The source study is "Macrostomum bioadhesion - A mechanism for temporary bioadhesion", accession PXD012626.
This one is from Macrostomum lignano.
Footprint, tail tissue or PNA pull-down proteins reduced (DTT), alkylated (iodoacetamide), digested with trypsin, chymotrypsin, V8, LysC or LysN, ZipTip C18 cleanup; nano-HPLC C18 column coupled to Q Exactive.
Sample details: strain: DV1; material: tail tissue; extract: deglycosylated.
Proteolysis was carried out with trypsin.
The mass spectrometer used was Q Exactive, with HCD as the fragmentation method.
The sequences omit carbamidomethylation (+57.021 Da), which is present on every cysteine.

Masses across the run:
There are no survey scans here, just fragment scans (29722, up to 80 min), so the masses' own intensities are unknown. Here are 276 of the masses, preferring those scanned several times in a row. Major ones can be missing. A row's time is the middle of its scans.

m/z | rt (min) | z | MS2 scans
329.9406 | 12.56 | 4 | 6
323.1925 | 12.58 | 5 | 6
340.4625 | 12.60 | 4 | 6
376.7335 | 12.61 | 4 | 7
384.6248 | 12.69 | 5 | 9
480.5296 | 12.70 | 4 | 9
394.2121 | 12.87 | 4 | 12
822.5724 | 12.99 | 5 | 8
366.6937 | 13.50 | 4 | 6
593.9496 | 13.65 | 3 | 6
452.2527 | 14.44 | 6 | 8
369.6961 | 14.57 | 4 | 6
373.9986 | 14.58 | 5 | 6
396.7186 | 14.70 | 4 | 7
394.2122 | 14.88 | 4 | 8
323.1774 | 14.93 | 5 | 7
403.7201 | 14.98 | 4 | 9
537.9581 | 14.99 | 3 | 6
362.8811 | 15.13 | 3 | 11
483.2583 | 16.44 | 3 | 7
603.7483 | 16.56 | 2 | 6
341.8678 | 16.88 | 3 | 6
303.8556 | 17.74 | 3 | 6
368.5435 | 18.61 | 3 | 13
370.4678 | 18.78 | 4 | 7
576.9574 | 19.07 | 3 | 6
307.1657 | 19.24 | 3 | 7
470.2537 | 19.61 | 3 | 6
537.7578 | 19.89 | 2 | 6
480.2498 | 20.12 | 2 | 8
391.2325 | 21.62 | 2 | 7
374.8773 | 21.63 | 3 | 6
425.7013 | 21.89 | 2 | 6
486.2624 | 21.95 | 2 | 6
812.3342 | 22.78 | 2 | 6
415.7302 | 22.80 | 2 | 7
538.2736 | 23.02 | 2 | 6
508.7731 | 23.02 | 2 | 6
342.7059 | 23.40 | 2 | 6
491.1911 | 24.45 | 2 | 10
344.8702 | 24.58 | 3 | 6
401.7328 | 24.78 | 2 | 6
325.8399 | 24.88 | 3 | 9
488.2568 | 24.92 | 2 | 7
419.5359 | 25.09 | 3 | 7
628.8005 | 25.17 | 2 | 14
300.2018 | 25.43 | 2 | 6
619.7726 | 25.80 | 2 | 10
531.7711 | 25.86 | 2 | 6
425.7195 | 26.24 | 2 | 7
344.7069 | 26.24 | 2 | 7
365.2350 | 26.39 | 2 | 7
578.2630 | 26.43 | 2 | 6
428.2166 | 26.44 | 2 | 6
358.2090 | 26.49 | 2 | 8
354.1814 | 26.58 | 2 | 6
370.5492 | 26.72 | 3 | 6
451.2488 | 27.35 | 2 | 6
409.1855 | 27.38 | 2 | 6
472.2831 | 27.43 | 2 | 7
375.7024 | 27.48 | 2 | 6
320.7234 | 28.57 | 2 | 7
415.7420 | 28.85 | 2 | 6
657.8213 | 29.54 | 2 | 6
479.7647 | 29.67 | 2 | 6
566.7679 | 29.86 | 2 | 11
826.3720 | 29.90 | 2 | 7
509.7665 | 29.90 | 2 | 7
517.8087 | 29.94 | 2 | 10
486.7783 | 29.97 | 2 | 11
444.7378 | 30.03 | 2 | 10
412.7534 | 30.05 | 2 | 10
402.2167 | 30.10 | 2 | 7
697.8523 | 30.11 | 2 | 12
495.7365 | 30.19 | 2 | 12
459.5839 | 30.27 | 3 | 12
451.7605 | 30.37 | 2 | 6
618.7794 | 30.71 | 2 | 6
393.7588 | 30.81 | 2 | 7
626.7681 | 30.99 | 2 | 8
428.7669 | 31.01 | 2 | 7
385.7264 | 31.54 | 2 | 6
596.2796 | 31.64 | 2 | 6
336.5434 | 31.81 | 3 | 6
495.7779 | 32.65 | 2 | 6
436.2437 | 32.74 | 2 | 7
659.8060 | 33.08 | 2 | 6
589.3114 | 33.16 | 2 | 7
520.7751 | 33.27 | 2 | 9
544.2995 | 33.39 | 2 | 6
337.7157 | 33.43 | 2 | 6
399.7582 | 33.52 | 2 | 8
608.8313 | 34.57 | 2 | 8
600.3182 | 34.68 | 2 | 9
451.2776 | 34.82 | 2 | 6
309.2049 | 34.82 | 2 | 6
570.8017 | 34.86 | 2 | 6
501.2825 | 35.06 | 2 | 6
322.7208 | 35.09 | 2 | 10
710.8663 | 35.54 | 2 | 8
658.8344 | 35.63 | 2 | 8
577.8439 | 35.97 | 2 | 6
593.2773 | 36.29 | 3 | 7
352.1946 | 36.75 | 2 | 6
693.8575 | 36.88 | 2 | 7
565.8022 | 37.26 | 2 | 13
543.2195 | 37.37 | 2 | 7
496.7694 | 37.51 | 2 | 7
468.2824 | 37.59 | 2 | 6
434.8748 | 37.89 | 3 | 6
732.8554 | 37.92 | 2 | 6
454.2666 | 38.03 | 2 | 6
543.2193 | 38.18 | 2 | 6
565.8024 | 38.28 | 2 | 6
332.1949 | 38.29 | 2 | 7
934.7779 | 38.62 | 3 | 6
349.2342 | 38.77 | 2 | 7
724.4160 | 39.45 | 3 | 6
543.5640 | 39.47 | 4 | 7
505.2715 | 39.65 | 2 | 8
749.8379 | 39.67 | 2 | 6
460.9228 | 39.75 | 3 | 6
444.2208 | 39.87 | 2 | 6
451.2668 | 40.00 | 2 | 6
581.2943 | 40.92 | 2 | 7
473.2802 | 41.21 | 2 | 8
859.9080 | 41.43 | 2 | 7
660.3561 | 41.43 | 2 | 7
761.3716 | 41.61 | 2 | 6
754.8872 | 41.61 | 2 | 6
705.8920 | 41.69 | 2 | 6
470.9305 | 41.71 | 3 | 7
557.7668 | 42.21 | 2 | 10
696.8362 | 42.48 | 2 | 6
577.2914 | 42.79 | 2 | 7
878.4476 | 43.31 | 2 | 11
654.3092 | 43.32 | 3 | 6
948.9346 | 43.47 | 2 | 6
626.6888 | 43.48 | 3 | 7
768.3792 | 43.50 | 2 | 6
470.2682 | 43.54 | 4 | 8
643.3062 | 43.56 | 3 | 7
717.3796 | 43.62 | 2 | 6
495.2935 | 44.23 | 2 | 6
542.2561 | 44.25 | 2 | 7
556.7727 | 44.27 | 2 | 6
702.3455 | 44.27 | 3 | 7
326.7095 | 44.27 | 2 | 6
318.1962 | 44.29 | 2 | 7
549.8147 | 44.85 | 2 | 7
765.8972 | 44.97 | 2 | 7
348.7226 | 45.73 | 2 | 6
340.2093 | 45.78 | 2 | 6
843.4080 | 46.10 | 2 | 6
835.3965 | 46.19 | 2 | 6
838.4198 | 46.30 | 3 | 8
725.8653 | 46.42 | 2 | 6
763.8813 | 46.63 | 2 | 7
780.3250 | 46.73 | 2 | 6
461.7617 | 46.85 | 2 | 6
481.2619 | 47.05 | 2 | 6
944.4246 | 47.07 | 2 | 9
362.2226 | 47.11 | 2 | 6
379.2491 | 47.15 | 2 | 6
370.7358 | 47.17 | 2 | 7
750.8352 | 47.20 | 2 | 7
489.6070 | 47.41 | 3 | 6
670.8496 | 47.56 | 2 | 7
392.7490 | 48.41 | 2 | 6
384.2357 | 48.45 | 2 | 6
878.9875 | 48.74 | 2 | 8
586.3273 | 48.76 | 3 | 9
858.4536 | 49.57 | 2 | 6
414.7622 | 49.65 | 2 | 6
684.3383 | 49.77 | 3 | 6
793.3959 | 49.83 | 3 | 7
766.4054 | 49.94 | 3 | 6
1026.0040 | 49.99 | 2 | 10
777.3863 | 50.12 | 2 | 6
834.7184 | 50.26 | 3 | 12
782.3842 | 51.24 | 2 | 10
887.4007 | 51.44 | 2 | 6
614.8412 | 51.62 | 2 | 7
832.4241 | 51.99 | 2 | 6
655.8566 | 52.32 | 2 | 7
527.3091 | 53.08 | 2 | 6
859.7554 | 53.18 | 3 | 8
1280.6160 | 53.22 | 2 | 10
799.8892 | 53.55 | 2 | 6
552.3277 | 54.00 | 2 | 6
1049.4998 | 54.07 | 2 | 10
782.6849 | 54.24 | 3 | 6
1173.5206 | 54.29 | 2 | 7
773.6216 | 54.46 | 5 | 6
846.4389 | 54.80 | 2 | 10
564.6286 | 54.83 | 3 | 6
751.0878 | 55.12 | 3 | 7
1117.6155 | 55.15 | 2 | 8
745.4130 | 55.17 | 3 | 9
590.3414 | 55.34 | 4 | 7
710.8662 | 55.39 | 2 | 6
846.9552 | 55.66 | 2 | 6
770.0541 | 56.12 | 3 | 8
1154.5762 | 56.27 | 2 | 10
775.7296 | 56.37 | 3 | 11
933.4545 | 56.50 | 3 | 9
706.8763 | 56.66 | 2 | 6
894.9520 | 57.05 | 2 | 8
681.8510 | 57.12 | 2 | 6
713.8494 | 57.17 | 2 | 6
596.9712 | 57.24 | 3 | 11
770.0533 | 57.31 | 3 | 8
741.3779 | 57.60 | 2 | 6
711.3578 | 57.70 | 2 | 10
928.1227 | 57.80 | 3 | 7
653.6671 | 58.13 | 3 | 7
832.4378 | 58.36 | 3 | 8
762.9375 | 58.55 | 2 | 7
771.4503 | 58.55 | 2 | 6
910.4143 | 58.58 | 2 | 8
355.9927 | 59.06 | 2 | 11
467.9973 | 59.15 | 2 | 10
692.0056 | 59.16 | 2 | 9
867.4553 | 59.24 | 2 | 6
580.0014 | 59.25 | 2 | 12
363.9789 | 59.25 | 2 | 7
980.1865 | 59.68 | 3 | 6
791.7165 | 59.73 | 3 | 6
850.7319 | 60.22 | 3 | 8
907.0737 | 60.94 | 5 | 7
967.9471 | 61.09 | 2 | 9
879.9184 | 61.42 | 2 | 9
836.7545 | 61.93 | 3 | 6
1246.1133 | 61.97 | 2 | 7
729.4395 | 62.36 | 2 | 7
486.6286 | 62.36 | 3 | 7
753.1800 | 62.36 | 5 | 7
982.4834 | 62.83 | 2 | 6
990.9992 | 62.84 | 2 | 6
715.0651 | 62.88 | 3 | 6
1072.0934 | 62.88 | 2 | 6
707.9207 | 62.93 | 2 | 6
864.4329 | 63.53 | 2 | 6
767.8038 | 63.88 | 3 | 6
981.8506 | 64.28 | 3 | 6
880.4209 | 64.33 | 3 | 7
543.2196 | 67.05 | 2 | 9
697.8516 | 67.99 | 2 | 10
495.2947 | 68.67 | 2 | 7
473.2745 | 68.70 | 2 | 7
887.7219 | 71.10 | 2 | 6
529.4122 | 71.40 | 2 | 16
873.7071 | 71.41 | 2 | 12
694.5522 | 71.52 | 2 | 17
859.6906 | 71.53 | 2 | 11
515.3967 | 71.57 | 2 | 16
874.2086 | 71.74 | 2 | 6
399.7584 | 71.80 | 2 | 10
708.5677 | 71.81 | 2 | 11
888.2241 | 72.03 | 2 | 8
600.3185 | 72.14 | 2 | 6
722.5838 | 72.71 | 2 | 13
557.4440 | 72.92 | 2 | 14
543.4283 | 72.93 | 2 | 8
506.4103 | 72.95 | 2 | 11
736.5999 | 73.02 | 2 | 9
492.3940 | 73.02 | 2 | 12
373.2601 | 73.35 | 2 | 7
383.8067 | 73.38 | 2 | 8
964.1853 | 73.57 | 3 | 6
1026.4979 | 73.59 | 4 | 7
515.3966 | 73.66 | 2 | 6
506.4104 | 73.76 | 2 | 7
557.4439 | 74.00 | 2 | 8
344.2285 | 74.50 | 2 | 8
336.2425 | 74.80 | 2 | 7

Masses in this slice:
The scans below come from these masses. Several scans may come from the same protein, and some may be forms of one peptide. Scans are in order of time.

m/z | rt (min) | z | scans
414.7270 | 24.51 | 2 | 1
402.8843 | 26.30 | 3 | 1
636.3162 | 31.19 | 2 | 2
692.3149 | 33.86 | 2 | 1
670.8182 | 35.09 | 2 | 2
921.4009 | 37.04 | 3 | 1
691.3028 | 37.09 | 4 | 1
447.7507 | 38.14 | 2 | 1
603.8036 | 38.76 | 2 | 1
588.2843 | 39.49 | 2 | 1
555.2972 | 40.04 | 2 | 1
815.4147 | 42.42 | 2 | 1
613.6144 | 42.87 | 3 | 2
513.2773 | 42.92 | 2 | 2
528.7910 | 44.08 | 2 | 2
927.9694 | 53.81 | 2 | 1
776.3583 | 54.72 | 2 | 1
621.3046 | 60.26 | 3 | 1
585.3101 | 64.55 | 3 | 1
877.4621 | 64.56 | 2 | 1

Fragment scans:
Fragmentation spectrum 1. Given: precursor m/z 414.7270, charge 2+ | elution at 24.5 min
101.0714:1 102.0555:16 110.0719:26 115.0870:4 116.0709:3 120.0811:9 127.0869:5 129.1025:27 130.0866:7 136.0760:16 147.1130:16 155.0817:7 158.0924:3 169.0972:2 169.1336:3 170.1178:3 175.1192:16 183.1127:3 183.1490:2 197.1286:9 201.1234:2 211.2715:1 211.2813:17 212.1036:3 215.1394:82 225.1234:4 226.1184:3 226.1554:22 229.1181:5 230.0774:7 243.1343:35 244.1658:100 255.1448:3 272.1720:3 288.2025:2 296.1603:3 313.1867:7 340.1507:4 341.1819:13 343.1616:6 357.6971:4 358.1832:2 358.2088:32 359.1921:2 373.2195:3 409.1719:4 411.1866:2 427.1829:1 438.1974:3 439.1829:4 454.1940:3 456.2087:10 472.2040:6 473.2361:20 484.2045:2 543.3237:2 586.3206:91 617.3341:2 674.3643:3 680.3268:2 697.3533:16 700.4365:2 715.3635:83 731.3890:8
What each peak is:
244.1658 y2+
586.3206 y5+
715.3635 y6+
215.1394 a2+
243.1343 b2+
358.2088 y3+
129.1025 y1-H2O+
226.1554 y2-H2O+
473.2361 y4+
147.1130 y1+
102.0555 imm. E
697.3533 y6-H2O+
341.1819 y3-NH3+
456.2087 y4-NH3+
230.0774 int(DN)
130.0866 y1-NH3+
472.2040 int(ELDN)
343.1616 int(LDN)
229.1181 int(LD)
225.1234 b2-H2O+
212.1036 int(NP)
201.1234 int(LD-CO)
358.1832 y6++
What it could be:
  IELDNPK, almost certain

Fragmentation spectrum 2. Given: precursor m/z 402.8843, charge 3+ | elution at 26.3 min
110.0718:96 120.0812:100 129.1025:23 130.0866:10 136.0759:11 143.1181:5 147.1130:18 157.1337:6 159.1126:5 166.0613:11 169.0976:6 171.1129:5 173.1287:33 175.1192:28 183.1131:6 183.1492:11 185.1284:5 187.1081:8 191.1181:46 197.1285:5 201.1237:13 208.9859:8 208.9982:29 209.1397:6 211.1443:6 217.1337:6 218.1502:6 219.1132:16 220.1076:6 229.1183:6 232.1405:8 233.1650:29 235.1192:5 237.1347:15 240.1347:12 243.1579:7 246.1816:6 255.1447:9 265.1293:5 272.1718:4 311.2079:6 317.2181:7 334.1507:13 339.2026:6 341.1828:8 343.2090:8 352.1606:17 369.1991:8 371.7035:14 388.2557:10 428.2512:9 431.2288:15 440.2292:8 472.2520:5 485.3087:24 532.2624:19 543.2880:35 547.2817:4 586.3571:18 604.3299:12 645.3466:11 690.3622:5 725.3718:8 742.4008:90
What each peak is:
110.0718 imm. H
742.4008 y6+
175.1192 y1+
532.2624 y4+
352.1606 int(DVH)
371.7035 y6++
201.1237 a2+
136.0759 imm. Y
645.3466 y5+
369.1991 y3+
440.2292 y7++
232.1405 y2+
725.3718 y6-NH3+
229.1183 b2+
547.2817 y9++
What it could be:
  IDVHPLYHGR, almost certain

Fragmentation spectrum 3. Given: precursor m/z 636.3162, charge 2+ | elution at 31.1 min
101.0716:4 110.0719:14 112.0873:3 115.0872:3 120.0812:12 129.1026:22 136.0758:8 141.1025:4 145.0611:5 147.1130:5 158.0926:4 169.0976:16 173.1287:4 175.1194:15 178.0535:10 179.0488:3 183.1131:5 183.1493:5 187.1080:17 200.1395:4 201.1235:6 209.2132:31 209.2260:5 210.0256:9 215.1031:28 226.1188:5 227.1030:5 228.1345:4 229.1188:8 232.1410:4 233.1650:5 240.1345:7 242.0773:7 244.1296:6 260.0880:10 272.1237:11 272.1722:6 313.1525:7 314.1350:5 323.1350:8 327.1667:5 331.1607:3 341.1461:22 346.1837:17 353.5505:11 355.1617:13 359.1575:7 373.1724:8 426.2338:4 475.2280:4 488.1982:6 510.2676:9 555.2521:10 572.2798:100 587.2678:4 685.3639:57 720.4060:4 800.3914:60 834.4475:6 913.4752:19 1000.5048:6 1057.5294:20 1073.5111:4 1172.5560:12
What each peak is:
572.2798 y5+
800.3914 y7+
685.3639 y6+
215.1031 b2+
341.1461 b4-H2O+
1057.5294 y10+
913.4752 y8+
187.1080 a2+
346.1837 y3+
175.1194 y1+
1172.5560 y11+
272.1237 b3+
555.2521 y5-NH3+
260.0880 int(DGS)
229.1188 int(ID)
373.1724 int(DGSI)
359.1575 b4+
242.0773 int(DGS-H2O)
244.1296 a3+
201.1235 int(SI)
1000.5048 y9+
227.1030 int(PE)
183.1131 int(SI-H2O)
145.0611 int(GS)
475.2280 y4+
173.1287 int(SI-CO)
158.0926 y1-NH3+
587.2678 b6+
232.1410 y2+
331.1607 a4+
112.0873 imm. R-NH3
What it could be:
  VDGSIDLPENGR, almost certain

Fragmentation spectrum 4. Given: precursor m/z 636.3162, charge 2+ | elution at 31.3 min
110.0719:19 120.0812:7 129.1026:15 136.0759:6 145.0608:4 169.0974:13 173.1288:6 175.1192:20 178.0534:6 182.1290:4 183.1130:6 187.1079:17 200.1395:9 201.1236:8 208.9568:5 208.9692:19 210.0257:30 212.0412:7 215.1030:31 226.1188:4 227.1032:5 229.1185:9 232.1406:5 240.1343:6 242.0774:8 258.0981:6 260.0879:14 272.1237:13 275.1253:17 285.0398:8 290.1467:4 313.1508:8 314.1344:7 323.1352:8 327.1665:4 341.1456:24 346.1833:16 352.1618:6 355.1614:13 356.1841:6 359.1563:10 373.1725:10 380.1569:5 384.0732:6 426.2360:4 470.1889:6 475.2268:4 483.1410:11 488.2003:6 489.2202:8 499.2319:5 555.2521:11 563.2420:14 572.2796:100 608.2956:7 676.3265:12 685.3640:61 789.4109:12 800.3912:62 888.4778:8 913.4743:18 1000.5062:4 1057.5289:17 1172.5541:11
The same precursor as scan 3 and at about the same time. Shared peaks include that scan's y4+, y5+, y6+, y7+, y8+, y9+, y10+ and y11+.
What each peak is:
572.2796 y5+
800.3912 y7+
685.3640 y6+
215.1030 b2+
341.1456 b4-H2O+
175.1192 y1+
913.4743 y8+
187.1079 a2+
1057.5289 y10+
346.1833 y3+
260.0879 int(DGS)
272.1237 b3+
555.2521 y5-NH3+
1172.5541 y11+
359.1563 b4+
373.1725 int(DGSI)
229.1185 int(ID)
201.1236 int(SI)
242.0774 int(DGS-H2O)
183.1130 int(SI-H2O)
173.1288 int(SI-CO)
232.1406 y2+
227.1032 int(PE)
145.0608 int(GS)
475.2268 y4+
1000.5062 y9+
What it could be:
  VDGSIDLPENGR, almost certain

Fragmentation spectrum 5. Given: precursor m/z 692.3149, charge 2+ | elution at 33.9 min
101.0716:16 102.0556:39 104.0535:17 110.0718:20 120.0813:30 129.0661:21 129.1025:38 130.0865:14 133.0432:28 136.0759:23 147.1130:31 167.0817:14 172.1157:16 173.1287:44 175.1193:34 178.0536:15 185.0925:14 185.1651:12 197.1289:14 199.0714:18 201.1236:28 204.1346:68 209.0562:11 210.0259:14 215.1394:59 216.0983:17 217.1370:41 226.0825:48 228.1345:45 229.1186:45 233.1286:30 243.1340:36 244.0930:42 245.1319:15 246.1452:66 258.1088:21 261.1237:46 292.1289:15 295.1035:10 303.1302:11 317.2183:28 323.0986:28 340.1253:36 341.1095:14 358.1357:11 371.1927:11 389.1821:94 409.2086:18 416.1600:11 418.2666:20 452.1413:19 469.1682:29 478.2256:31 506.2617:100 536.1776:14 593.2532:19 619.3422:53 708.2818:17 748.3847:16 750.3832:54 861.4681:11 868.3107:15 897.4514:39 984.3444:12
What each peak is:
204.1346 y2+
750.3832 y7+
619.3422 y6+
226.0825 b2-H2O+
244.0930 b2+
897.4514 y8+
102.0556 a1+
129.1025 y1-H2O+
340.1253 b3-H2O+
147.1130 y1+
120.0813 imm. F
469.1682 b4-H2O+
317.2183 y3+
418.2666 y4+
104.0535 imm. M
216.0983 a2+
130.0865 y1-NH3+
341.1095 b3-NH3+
358.1357 b3+
303.1302 int(SNT)
What it could be:
  ENNEFMSNTIGK, almost certain
Another precursor seems to contribute: MLAGELPSECDCDDSSER, charge 3, m/z 690.94; its peaks: y1+ 175.1193, b2+ 245.1319, y4+ 478.2256, y5+ 593.2532, y6+ 708.2818, y7+ 868.3107

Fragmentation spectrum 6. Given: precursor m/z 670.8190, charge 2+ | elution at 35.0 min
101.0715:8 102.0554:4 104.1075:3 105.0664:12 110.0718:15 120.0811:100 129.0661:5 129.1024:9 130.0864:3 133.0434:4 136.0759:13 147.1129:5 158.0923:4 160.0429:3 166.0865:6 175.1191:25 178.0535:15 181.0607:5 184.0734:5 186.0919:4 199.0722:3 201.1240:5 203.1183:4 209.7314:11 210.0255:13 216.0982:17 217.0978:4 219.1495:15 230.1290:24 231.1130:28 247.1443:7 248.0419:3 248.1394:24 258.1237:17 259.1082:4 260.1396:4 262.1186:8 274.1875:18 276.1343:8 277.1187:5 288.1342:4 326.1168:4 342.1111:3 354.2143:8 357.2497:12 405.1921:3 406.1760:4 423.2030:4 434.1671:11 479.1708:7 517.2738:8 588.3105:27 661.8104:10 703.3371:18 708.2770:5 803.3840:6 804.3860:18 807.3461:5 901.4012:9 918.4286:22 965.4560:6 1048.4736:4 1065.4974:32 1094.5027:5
What each peak is:
120.0811 imm. F
1065.4974 y9+
588.3105 y5+
175.1191 y1+
248.1394 a2+
918.4286 y8+
274.1875 y2+
703.3371 y6+
804.3860 y7+
258.1237 b2-H2O+
216.0982 int(NT)
661.8104 prec-H2O++
901.4012 y8-NH3+
276.1343 b2+
262.1186 int(FN)
101.0715 a1+
517.2738 y4+
102.0554 imm. E
1048.4736 y9-NH3+
423.2030 b3+
406.1760 b3-NH3+
259.1082 b2-NH3+
158.0923 y1-NH3+
405.1921 b3-H2O+
What it could be:
  QFFNTDANEVR, almost certain

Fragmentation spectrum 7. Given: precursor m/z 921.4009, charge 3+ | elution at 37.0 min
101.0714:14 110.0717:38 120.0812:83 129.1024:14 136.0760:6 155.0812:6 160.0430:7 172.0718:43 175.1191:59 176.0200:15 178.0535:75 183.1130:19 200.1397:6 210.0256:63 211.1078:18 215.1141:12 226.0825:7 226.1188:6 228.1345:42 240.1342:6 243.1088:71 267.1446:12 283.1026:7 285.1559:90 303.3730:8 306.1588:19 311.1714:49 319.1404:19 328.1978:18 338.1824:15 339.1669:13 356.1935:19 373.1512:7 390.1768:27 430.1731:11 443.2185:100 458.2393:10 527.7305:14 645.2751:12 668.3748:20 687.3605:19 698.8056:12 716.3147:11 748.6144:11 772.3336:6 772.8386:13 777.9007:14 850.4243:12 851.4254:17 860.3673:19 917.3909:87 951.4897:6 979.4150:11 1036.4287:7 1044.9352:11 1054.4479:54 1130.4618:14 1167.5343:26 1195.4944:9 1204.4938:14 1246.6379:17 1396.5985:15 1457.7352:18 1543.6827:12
What each peak is:
443.2185 y3+
285.1559 b3+
917.3909 y9+
120.0812 imm. F
243.1088 int(NQ)
175.1191 y1+
1054.4479 y10+
172.0718 int(NG)
228.1345 b2+
110.0717 imm. H
390.1768 int(NQF)
1167.5343 y11+
356.1935 b4+
860.3673 y8+
306.1588 y2+
319.1404 int(FGN)
328.1978 a4+
211.1078 b2-NH3+
338.1824 b4-H2O+
1396.5985 y13+
527.7305 y10++
101.0714 imm. Q
1130.4618 y21++
339.1669 b4-NH3+
645.2751 y5+
698.8056 y13++
267.1446 b3-H2O+
215.1141 int(NQ-CO)
1543.6827 y14+
979.4150 y18++
1044.9352 y19++
716.3147 y6+
1195.4944 y22-NH3++
772.3336 y14++
200.1397 a2+
What it could be:
  INGAFGNMDGNQFNDLHGGSASDHMR, almost certain

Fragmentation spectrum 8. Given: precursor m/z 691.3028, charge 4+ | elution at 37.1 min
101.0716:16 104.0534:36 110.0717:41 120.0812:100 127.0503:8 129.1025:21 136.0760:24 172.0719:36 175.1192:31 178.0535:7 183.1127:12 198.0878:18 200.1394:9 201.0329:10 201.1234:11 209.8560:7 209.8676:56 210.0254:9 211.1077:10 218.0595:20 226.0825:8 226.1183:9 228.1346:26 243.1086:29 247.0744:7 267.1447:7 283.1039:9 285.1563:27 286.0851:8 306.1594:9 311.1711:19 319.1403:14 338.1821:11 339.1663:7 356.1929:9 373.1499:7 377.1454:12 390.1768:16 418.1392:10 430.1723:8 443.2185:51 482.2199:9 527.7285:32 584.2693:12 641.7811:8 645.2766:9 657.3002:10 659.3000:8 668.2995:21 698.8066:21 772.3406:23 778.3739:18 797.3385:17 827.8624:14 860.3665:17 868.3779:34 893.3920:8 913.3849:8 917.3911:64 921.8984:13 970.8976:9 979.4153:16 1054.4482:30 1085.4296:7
Same neutral mass as scan 7, at another charge and at about the same time. The peaks in common include scan 7's y5+, y8+, y9+, y10+, y10++, y13++, y14++ and y18++.
What each peak is:
120.0812 imm. F
917.3911 y9+
443.2185 y3+
110.0717 imm. H
104.0534 imm. M
172.0719 int(NG)
527.7285 y10++
175.1192 y1+
1054.4482 y10+
243.1086 int(NQ)
285.1563 b3+
228.1346 b2+
772.3406 y14++
698.8066 y13++
860.3665 y8+
390.1768 int(NQF)
979.4153 y18++
101.0716 imm. Q
319.1403 int(FGN)
827.8624 y15-NH3++
921.8984 y17++
584.2693 y11++
377.1454 int(FND)
338.1821 b4-H2O+
657.3002 b7-NH3+
418.1392 int(GNMD)
211.1077 b2-NH3+
200.1394 a2+
356.1929 b4+
645.2766 y5+
306.1594 y2+
970.8976 y18-NH3++
641.7811 y12++
893.3920 y16++
913.3849 y17-NH3++
339.1663 b4-NH3+
247.0744 int(MD)
267.1447 b3-H2O+
What it could be:
  INGAFGNMDGNQFNDLHGGSASDHMR, almost certain

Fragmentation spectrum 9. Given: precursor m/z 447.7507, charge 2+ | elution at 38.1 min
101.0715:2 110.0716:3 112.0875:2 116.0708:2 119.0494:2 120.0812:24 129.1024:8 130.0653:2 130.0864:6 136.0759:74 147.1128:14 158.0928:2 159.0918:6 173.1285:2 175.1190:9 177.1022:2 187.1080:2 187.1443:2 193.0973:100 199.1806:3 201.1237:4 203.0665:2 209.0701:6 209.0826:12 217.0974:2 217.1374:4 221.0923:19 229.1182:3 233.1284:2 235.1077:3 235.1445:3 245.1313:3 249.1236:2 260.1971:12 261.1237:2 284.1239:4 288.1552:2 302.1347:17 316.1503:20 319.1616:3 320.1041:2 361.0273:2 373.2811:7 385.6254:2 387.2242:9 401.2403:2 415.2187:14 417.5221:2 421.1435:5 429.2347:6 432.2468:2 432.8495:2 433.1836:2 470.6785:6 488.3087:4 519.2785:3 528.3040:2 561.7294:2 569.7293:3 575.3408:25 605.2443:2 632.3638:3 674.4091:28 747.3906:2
What each peak is:
193.0973 a2+
136.0759 imm. Y
674.4091 y6+
575.3408 y5+
316.1503 int(SDL)
221.0923 b2+
302.1347 int(VSD)
147.1128 y1+
415.2187 int(VSDL)
260.1971 y2+
129.1024 y1-H2O+
373.2811 y3+
130.0864 y1-NH3+
429.2347 int(SDLI)
284.1239 int(VSD-H2O)
201.1237 int(DL-CO)
488.3087 y4+
229.1182 int(DL)
187.1080 int(VS)
203.0665 int(SD)
What it could be:
  GYVSDLIK, almost certain

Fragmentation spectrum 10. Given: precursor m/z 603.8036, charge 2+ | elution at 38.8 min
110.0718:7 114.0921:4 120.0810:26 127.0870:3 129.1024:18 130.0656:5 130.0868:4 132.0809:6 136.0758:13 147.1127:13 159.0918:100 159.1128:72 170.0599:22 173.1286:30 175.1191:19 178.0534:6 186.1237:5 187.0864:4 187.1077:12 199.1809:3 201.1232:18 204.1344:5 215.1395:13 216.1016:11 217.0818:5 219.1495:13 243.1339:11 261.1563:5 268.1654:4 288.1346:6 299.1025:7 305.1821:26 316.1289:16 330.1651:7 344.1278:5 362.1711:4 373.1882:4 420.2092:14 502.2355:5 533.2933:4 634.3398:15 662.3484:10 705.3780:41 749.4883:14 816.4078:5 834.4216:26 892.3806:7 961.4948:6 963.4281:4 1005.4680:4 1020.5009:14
What each peak is:
159.0918 imm. W
159.1128 a2+
705.3780 y7+
834.4216 y8+
305.1821 y3+
129.1024 y1-H2O+
316.1289 int(WE)
634.3398 y6+
1020.5009 y9+
420.2092 y4+
147.1127 y1+
215.1395 int(TL)
187.1077 b2+
330.1651 int(TLD)
288.1346 int(WE-CO)
217.0818 int(DT)
204.1344 y2+
186.1237 y2-H2O+
816.4078 y8-H2O+
373.1882 b3+
130.0868 y1-NH3+
533.2933 y5+
What it could be:
  SVWEATLDTGK, almost certain

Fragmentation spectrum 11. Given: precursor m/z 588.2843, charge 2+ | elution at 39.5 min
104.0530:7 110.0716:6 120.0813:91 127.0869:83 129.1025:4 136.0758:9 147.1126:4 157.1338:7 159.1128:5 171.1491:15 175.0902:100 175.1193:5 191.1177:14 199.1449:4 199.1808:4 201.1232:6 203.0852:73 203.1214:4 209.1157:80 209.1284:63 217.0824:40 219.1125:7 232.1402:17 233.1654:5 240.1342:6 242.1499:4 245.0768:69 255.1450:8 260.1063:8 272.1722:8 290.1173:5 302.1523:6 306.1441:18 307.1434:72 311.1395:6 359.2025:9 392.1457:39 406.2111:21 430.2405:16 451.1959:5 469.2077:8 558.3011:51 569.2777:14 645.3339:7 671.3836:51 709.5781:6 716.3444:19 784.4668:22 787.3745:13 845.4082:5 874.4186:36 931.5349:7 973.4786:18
What each peak is:
175.0902 a2+
120.0813 imm. F
203.0852 b2+
307.1434 y2+
874.4186 y7+
406.2111 y3+
716.3444 y5+
973.4786 y8+
306.1441 int(SAF)
191.1177 int(AF-CO)
569.2777 y4+
787.3745 y6+
136.0758 imm. Y
260.1063 int(VC)
469.2077 int(SAFY)
219.1125 int(AF)
104.0530 imm. M
302.1523 b3+
311.1395 int(FY)
290.1173 y2-NH3+
129.1025 y1-H2O+
147.1126 y1+
What it could be:
  AMVSAFYVCK, almost certain

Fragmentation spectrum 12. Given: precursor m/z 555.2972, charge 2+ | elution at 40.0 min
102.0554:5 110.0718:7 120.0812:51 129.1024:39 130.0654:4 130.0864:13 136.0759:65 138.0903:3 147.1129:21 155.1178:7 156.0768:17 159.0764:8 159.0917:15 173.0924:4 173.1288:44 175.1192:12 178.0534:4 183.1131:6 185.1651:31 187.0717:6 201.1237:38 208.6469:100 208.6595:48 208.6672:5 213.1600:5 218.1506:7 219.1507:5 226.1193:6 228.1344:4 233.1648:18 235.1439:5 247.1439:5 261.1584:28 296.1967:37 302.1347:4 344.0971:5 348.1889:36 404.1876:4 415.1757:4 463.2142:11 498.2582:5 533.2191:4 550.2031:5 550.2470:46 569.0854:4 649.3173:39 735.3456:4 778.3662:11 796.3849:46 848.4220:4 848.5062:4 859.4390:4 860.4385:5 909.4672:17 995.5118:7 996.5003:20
What each peak is:
120.0812 imm. F
550.2470 y5+
796.3849 y7+
173.1288 a2+
649.3173 y6+
129.1024 y1-H2O+
201.1237 b2+
296.1967 b3-H2O+
348.1889 y3+
261.1584 y2+
147.1129 y1+
996.5003 y9+
909.4672 y8+
130.0864 y1-NH3+
463.2142 y4+
778.3662 y7-H2O+
183.1131 b2-H2O+
247.1439 int(FV)
219.1507 int(FV-CO)
533.2191 y5-NH3+
302.1347 int(VSD)
What it could be:
  LSLFVSDSNK, almost certain

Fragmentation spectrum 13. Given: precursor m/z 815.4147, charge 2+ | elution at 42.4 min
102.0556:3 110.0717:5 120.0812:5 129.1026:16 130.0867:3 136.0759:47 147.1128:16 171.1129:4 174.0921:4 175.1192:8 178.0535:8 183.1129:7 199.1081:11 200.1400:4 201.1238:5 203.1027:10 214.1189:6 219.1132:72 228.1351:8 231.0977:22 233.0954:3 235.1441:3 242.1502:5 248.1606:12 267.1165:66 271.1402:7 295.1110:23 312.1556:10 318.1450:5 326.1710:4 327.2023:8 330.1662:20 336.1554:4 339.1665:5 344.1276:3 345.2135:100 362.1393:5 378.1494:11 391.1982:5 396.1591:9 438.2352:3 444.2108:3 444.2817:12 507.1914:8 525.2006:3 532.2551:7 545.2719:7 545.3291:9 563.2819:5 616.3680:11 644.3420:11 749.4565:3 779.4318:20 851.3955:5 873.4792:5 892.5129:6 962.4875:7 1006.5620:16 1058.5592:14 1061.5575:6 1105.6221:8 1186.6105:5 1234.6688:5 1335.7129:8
What each peak is:
345.2135 y3+
267.1165 a2+
136.0759 imm. Y
295.1110 b2+
231.0977 int(TE)
779.4318 y7+
330.1662 int(TEV)
129.1026 y1-H2O+
147.1128 y1+
1006.5620 y9+
444.2817 y4+
248.1606 y2+
616.3680 y6+
199.1081 int(PT)
378.1494 b3-H2O+
203.1027 int(TE-CO)
312.1556 int(TEV-H2O)
545.3291 y5+
396.1591 b3+
327.2023 y3-H2O+
228.1351 int(NI)
1105.6221 y10+
1335.7129 y12+
507.1914 b4-H2O+
183.1129 int(TV-H2O)
214.1189 int(VN)
892.5129 y8+
201.1238 int(TV)
1234.6688 y11+
391.1982 int(NIY)
851.3955 b7+
318.1450 int(YAT-H2O)
362.1393 int(MTE)
336.1554 int(YAT)
200.1400 int(NI-CO)
171.1129 int(PT-CO)
525.2006 b4+
444.2108 int(TEVN)
344.1276 int(MTE-H2O)
130.0867 y1-NH3+
102.0556 imm. E
233.0954 int(MT)
What it could be:
  YMTEVNIYATVPTK, almost certain

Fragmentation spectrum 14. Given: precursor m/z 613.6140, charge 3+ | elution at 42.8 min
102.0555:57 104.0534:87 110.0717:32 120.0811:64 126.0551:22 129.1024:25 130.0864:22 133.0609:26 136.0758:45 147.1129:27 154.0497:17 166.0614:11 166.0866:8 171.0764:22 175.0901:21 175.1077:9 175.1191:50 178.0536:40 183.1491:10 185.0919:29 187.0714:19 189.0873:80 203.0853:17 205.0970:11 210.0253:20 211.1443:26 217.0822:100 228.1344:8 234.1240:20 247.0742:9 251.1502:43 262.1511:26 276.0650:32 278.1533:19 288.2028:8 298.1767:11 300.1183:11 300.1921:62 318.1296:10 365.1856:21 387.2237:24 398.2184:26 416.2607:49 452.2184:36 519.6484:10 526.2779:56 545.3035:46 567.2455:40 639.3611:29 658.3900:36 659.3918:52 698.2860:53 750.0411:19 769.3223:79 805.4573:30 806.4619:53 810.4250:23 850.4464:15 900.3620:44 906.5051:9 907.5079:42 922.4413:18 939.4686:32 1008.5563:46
What each peak is:
104.0534 imm. M
769.3223 y7+
120.0811 imm. F
102.0555 imm. E
526.2779 b5+
698.2860 y6+
900.3620 y8+
251.1502 b2+
567.2455 y5+
452.2184 y4+
939.4686 b9+
110.0717 imm. H
639.3611 b6+
147.1129 y1+
398.2184 b3+
129.1024 y1-H2O+
810.4250 b8+
130.0864 y1-NH3+
365.1856 y3+
278.1533 y2+
922.4413 b9-NH3+
What it could be:
  IHFGALNGEMAMDSSMK, almost certain

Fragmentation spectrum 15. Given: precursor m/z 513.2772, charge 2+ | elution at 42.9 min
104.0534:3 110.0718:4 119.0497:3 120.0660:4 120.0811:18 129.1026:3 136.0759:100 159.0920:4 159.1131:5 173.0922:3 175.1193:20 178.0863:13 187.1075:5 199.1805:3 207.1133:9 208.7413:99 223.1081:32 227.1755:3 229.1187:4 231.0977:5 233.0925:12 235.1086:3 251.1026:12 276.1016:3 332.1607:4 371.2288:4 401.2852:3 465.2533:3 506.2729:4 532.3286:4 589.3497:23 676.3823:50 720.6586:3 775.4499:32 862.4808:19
What each peak is:
136.0759 imm. Y
676.3823 y6+
775.4499 y7+
223.1081 a2+
589.3497 y5+
175.1193 y1+
862.4808 y8+
251.1026 b2+
233.0925 b2-H2O+
159.1131 int(SV-CO)
187.1075 int(SV)
332.1607 b3-H2O+
532.3286 y4+
227.1755 int(LL)
401.2852 y3+
104.0534 imm. M
276.1016 int(SGM)
199.1805 int(LL-CO)
What it could be:
  YSVSGMLLR, almost certain

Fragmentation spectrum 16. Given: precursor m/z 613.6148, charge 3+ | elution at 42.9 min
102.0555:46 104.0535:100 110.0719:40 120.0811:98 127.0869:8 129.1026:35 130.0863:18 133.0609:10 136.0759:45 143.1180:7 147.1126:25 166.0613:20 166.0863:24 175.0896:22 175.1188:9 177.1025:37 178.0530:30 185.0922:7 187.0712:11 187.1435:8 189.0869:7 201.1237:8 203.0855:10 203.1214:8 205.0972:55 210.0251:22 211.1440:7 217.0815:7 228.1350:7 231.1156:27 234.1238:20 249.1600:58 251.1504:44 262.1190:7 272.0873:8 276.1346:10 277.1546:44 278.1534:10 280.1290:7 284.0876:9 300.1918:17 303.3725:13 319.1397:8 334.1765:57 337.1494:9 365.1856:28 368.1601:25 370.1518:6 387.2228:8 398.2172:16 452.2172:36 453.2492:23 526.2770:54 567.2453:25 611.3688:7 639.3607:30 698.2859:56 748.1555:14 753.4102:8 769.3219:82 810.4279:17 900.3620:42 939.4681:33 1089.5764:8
Same precursor as scan 14 and at about the same time. The peaks in common include scan 14's y1+, y2+, y3+, y4+, y5+, y6+, y7+ and y8+.
What each peak is:
104.0535 imm. M
120.0811 imm. F
769.3219 y7+
698.2859 y6+
205.0972 int(FG)
526.2770 b5+
102.0555 imm. E
251.1504 b2+
900.3620 y8+
110.0719 imm. H
177.1025 int(FG-CO)
452.2172 y4+
129.1026 y1-H2O+
939.4681 b9+
639.3607 b6+
365.1856 y3+
567.2453 y5+
147.1126 y1+
175.0896 int(MA-CO)
130.0863 y1-NH3+
810.4279 b8+
398.2172 b3+
187.0712 int(GE)
276.1346 int(FGA)
278.1534 y2+
203.0855 int(MA)
753.4102 b7+
611.3688 a6+
228.1350 int(LN)
What it could be:
  IHFGALNGEMAMDSSMK, almost certain

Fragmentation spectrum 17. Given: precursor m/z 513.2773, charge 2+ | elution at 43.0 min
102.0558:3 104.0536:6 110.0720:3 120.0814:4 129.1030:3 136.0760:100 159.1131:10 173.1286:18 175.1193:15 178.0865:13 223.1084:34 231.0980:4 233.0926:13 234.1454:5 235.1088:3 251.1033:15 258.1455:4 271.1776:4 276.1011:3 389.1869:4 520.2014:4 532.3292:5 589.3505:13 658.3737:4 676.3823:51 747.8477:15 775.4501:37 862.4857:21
The same precursor as scan 15 and at about the same time. Recurring here: scan 15's b2+, y1+, y4+, y5+, y6+, y7+ and y8+.
What each peak is:
136.0760 imm. Y
676.3823 y6+
775.4501 y7+
223.1084 a2+
862.4857 y8+
251.1033 b2+
175.1193 y1+
589.3505 y5+
233.0926 b2-H2O+
104.0536 imm. M
532.3292 y4+
658.3737 y6-H2O+
271.1776 y2-NH3+
389.1869 int(SGML)
276.1011 int(SGM)
What it could be:
  YSVSGMLLR, almost certain

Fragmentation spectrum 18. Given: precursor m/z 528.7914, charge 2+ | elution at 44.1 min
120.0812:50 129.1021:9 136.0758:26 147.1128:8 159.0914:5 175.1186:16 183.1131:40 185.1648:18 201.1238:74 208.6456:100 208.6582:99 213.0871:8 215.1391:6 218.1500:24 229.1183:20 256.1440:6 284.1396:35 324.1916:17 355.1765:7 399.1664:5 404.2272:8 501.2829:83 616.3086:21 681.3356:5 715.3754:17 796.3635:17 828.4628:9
What each peak is:
501.2829 y4+
201.1238 a2+
218.1500 y2+
616.3086 y5+
229.1183 b2+
324.1916 b3-H2O+
715.3754 y6+
828.4628 y7+
129.1021 y1-H2O+
404.2272 y3+
147.1128 y1+
355.1765 int(PWA)
399.1664 int(DPW)
159.0914 imm. W
What it could be:
  EVLVDPWAK, almost certain

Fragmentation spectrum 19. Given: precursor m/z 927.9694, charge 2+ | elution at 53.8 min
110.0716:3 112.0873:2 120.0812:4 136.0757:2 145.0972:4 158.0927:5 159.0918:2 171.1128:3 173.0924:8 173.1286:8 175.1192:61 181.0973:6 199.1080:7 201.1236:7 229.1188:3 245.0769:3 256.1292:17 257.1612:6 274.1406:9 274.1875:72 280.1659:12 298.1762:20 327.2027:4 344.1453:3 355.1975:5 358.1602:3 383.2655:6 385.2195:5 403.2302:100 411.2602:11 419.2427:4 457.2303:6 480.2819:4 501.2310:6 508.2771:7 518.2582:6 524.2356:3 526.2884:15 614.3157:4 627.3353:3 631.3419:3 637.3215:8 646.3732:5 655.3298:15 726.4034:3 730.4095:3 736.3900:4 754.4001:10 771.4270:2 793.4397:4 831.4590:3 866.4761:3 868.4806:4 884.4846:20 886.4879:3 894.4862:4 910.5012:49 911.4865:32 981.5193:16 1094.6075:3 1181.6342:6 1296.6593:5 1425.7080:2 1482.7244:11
What each peak is:
175.1192 y1+
256.1292 b3-H2O+
981.5193 y9+
1482.7244 y14+
274.1406 b3+
173.0924 b2+
1181.6342 y11+
355.1975 b4-H2O+
1296.6593 y12+
646.3732 y6+
158.0927 y1-NH3+
145.0972 a2+
894.4862 y8+
793.4397 y7+
419.2427 y3+
120.0812 imm. F
1094.6075 y10+
1425.7080 y13+
112.0873 imm. R-NH3
What it could be:
  TATVGEDSISTFGGIMLR, almost certain

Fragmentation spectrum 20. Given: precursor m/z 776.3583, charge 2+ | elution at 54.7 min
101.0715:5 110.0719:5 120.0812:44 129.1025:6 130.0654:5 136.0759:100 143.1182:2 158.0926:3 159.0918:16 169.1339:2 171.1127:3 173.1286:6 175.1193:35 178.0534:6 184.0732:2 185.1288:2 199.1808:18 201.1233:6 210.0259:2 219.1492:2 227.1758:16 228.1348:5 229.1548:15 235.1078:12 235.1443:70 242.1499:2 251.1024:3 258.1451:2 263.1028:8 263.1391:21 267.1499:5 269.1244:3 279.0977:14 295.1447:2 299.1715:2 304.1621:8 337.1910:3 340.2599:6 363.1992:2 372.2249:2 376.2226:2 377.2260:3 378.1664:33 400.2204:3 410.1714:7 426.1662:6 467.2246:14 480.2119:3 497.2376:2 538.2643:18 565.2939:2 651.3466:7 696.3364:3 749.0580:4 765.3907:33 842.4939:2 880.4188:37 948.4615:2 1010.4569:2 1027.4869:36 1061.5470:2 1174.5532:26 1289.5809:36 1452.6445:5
What each peak is:
136.0759 imm. Y
235.1443 a2+
120.0812 imm. F
880.4188 y7+
1027.4869 y8+
1289.5809 y10+
175.1193 y1+
378.1664 b3+
765.3907 y6+
1174.5532 y9+
263.1391 b2+
538.2643 y4+
279.0977 int(YD)
467.2246 y3+
235.1078 int(AY)
304.1621 y2+
263.1028 int(DF)
410.1714 int(DFF)
651.3466 y5+
426.1662 int(YDF)
1452.6445 y11+
228.1348 int(NL)
267.1499 int(FF-CO)
251.1024 int(YD-CO)
158.0926 y1-NH3+
295.1447 int(FF)
1010.4569 y8-NH3+
185.1288 int(LA)
299.1715 int(NLA)
What it could be:
  VYDFFDNLAYER, almost certain

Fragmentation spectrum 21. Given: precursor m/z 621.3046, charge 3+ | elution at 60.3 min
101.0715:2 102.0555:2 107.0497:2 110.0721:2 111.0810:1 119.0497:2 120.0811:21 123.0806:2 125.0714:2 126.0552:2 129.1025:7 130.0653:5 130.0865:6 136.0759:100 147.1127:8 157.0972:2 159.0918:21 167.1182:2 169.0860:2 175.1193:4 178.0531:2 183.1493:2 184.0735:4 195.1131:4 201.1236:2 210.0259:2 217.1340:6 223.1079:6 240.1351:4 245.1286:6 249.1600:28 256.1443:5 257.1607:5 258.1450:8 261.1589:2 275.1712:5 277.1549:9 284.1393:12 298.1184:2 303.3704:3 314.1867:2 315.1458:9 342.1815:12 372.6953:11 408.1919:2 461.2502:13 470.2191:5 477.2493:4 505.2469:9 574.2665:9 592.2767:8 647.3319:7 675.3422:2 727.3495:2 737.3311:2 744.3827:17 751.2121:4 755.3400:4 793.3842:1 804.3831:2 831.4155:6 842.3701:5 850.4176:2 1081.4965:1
What each peak is:
136.0759 imm. Y
249.1600 a2+
120.0811 imm. F
159.0918 imm. W
744.3827 y5+
461.2502 y3+
342.1815 int(PPF)
284.1393 int(PW)
372.6953 y5++
505.2469 int(PPFY)
277.1549 b2+
315.1458 int(WQ)
592.2767 int(PPFYS)
147.1127 y1+
258.1450 y2-NH3+
129.1025 y1-H2O+
647.3319 y4+
831.4155 y6+
245.1286 int(PF)
130.0865 y1-NH3+
217.1340 int(PF-CO)
470.2191 int(PWW)
275.1712 y2+
257.1607 y2-H2O+
256.1443 int(PW-CO)
755.3400 int(PPFYSY)
195.1131 int(PP)
727.3495 y5-NH3+
101.0715 imm. Q
408.1919 int(PFY)
850.4176 b7-H2O+
167.1182 int(PP-CO)
793.3842 y12++
What it could be:
  YLPPFYSYSPWWQK, almost certain

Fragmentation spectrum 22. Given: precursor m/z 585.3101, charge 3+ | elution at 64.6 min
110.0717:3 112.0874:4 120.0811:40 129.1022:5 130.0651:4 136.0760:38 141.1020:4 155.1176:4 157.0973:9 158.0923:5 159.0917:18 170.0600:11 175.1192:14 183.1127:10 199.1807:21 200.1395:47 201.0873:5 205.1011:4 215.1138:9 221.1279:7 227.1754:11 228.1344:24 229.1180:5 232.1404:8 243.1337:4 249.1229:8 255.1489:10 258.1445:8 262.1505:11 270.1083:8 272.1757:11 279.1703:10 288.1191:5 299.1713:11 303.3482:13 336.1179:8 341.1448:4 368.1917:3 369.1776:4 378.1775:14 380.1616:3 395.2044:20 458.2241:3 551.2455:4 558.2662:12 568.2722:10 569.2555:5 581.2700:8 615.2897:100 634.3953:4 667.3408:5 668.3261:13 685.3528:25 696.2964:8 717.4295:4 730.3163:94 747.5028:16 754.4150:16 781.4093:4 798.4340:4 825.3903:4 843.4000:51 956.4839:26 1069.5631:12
What each peak is:
615.2897 y5+
730.3163 y6+
843.4000 y7+
200.1395 a2+
136.0760 imm. Y
956.4839 y8+
685.3528 b7+
228.1344 b2+
199.1807 int(LL-CO)
395.2044 y3+
175.1192 y1+
378.1775 y3-NH3+
668.3261 b7-NH3+
558.2662 y4+
1069.5631 y9+
227.1754 int(LL)
299.1713 b3+
568.2722 b6-H2O+
215.1138 y2-NH3+
232.1404 y2+
258.1445 int(SAV)
270.1083 int(AES-H2O)
336.1179 int(DGY)
288.1191 int(AES)
158.0923 y1-NH3+
667.3408 b7-H2O+
201.0873 int(AE)
569.2555 b6-NH3+
229.1180 int(LD)
798.4340 b8+
112.0874 imm. R-NH3
825.3903 y7-H2O+
781.4093 b8-NH3+
What it could be:
  NLAESAVLLLDGYYGR, almost certain

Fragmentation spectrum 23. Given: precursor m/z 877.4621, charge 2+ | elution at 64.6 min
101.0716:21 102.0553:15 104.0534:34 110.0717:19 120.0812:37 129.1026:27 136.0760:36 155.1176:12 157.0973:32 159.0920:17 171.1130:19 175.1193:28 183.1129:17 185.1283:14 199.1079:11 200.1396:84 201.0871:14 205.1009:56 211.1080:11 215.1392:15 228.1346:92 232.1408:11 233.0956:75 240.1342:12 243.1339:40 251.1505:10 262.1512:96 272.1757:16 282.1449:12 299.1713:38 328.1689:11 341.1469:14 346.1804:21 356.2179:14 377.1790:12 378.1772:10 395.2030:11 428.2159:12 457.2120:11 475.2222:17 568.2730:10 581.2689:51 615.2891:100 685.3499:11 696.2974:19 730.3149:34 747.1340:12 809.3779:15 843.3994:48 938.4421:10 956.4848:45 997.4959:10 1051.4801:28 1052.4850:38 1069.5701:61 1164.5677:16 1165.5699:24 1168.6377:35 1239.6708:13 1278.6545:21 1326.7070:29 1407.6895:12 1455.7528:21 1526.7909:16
The same neutral mass as scan 22, in a different charge state and at about the same time. The peaks in common include that scan's y1+, y2+, y3+, y5+, y6+, y7+, y8+ and y9+.
What each peak is:
615.2891 y5+
228.1346 b2+
200.1396 a2+
1069.5701 y9+
843.3994 y7+
956.4848 y8+
299.1713 b3+
136.0760 imm. Y
1168.6377 y10+
730.3149 y6+
1326.7070 y12+
175.1193 y1+
1455.7528 y13+
171.1130 int(AV)
1526.7909 y14+
102.0553 imm. E
185.1283 int(LA)
201.0871 int(AE)
1239.6708 y11+
428.2159 b4+
282.1449 b3-NH3+
395.2030 y3+
685.3499 b7+
211.1080 b2-NH3+
232.1408 y2+
568.2730 b6-H2O+
378.1772 y3-NH3+
What it could be:
  NLAESAVLLLDGYYGR, almost certain

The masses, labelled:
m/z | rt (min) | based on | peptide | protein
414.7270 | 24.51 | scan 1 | IELDNPK | Vitellogenin domain-containing protein (A0A267GF58)
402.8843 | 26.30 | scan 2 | IDVHPLYHGR | Vitellogenin domain-containing protein (A0A267GF58)
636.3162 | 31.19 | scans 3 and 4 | VDGSIDLPENGR | Vitellogenin domain-containing protein (A0A267GF58)
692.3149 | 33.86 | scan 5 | ENNEFMSNTIGK | Vitellogenin domain-containing protein (A0A267GF58)
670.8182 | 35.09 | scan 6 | QFFNTDANEVR | Vitellogenin domain-containing protein (A0A267GF58)
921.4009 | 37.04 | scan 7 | INGAFGNMDGNQFNDLHGGSASDHMR | Vitellogenin domain-containing protein (A0A267GF58)
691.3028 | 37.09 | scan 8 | INGAFGNMDGNQFNDLHGGSASDHMR | Vitellogenin domain-containing protein (A0A267GF58)
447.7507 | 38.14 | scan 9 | GYVSDLIK | Vitellogenin domain-containing protein (A0A267GF58)
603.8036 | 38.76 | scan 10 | SVWEATLDTGK | Vitellogenin domain-containing protein (A0A267GF58)
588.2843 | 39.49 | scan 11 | AMVSAFYVCK | Vitellogenin domain-containing protein (A0A267GF58)
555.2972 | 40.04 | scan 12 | LSLFVSDSNK | Vitellogenin domain-containing protein (A0A267GF58)
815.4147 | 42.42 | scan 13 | YMTEVNIYATVPTK | Vitellogenin domain-containing protein (A0A267GF58)
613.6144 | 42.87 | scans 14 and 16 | IHFGALNGEMAMDSSMK | Vitellogenin domain-containing protein (A0A267GF58)
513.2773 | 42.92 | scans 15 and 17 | YSVSGMLLR | Vitellogenin domain-containing protein (A0A267GF58)
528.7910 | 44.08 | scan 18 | EVLVDPWAK | Vitellogenin domain-containing protein (A0A267GF58)
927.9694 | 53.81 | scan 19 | TATVGEDSISTFGGIMLR | Vitellogenin domain-containing protein (A0A267GF58)
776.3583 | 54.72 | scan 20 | VYDFFDNLAYER | Vitellogenin domain-containing protein (A0A267GF58)
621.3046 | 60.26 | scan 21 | YLPPFYSYSPWWQK | Vitellogenin domain-containing protein (A0A267GF58)
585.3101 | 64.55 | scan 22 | NLAESAVLLLDGYYGR | Vitellogenin domain-containing protein (A0A267GF58)
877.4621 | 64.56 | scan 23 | NLAESAVLLLDGYYGR | Vitellogenin domain-containing protein (A0A267GF58)

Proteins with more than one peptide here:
- Scans 1, 2, 3, 4, 5, 6, 7, 8, 9, 10, 11, 12, 13, 14, 15, 16, 17, 18, 19, 20, 21, 22 and 23: 18 peptides of Vitellogenin domain-containing protein (BOX15_Mlig024341g3, A0A267GF58). These scans cover residues 2900-2913, 2952-2961, 2975-2985, 3019-3035, 3083-3091, 3146-3167, 3322-3333, 3338-3345, 3367-3382, 3386-3396, 3438-3451, 3471-3479, 3487-3504, 3559-3577 and 3613-3648 of its 3662 residues.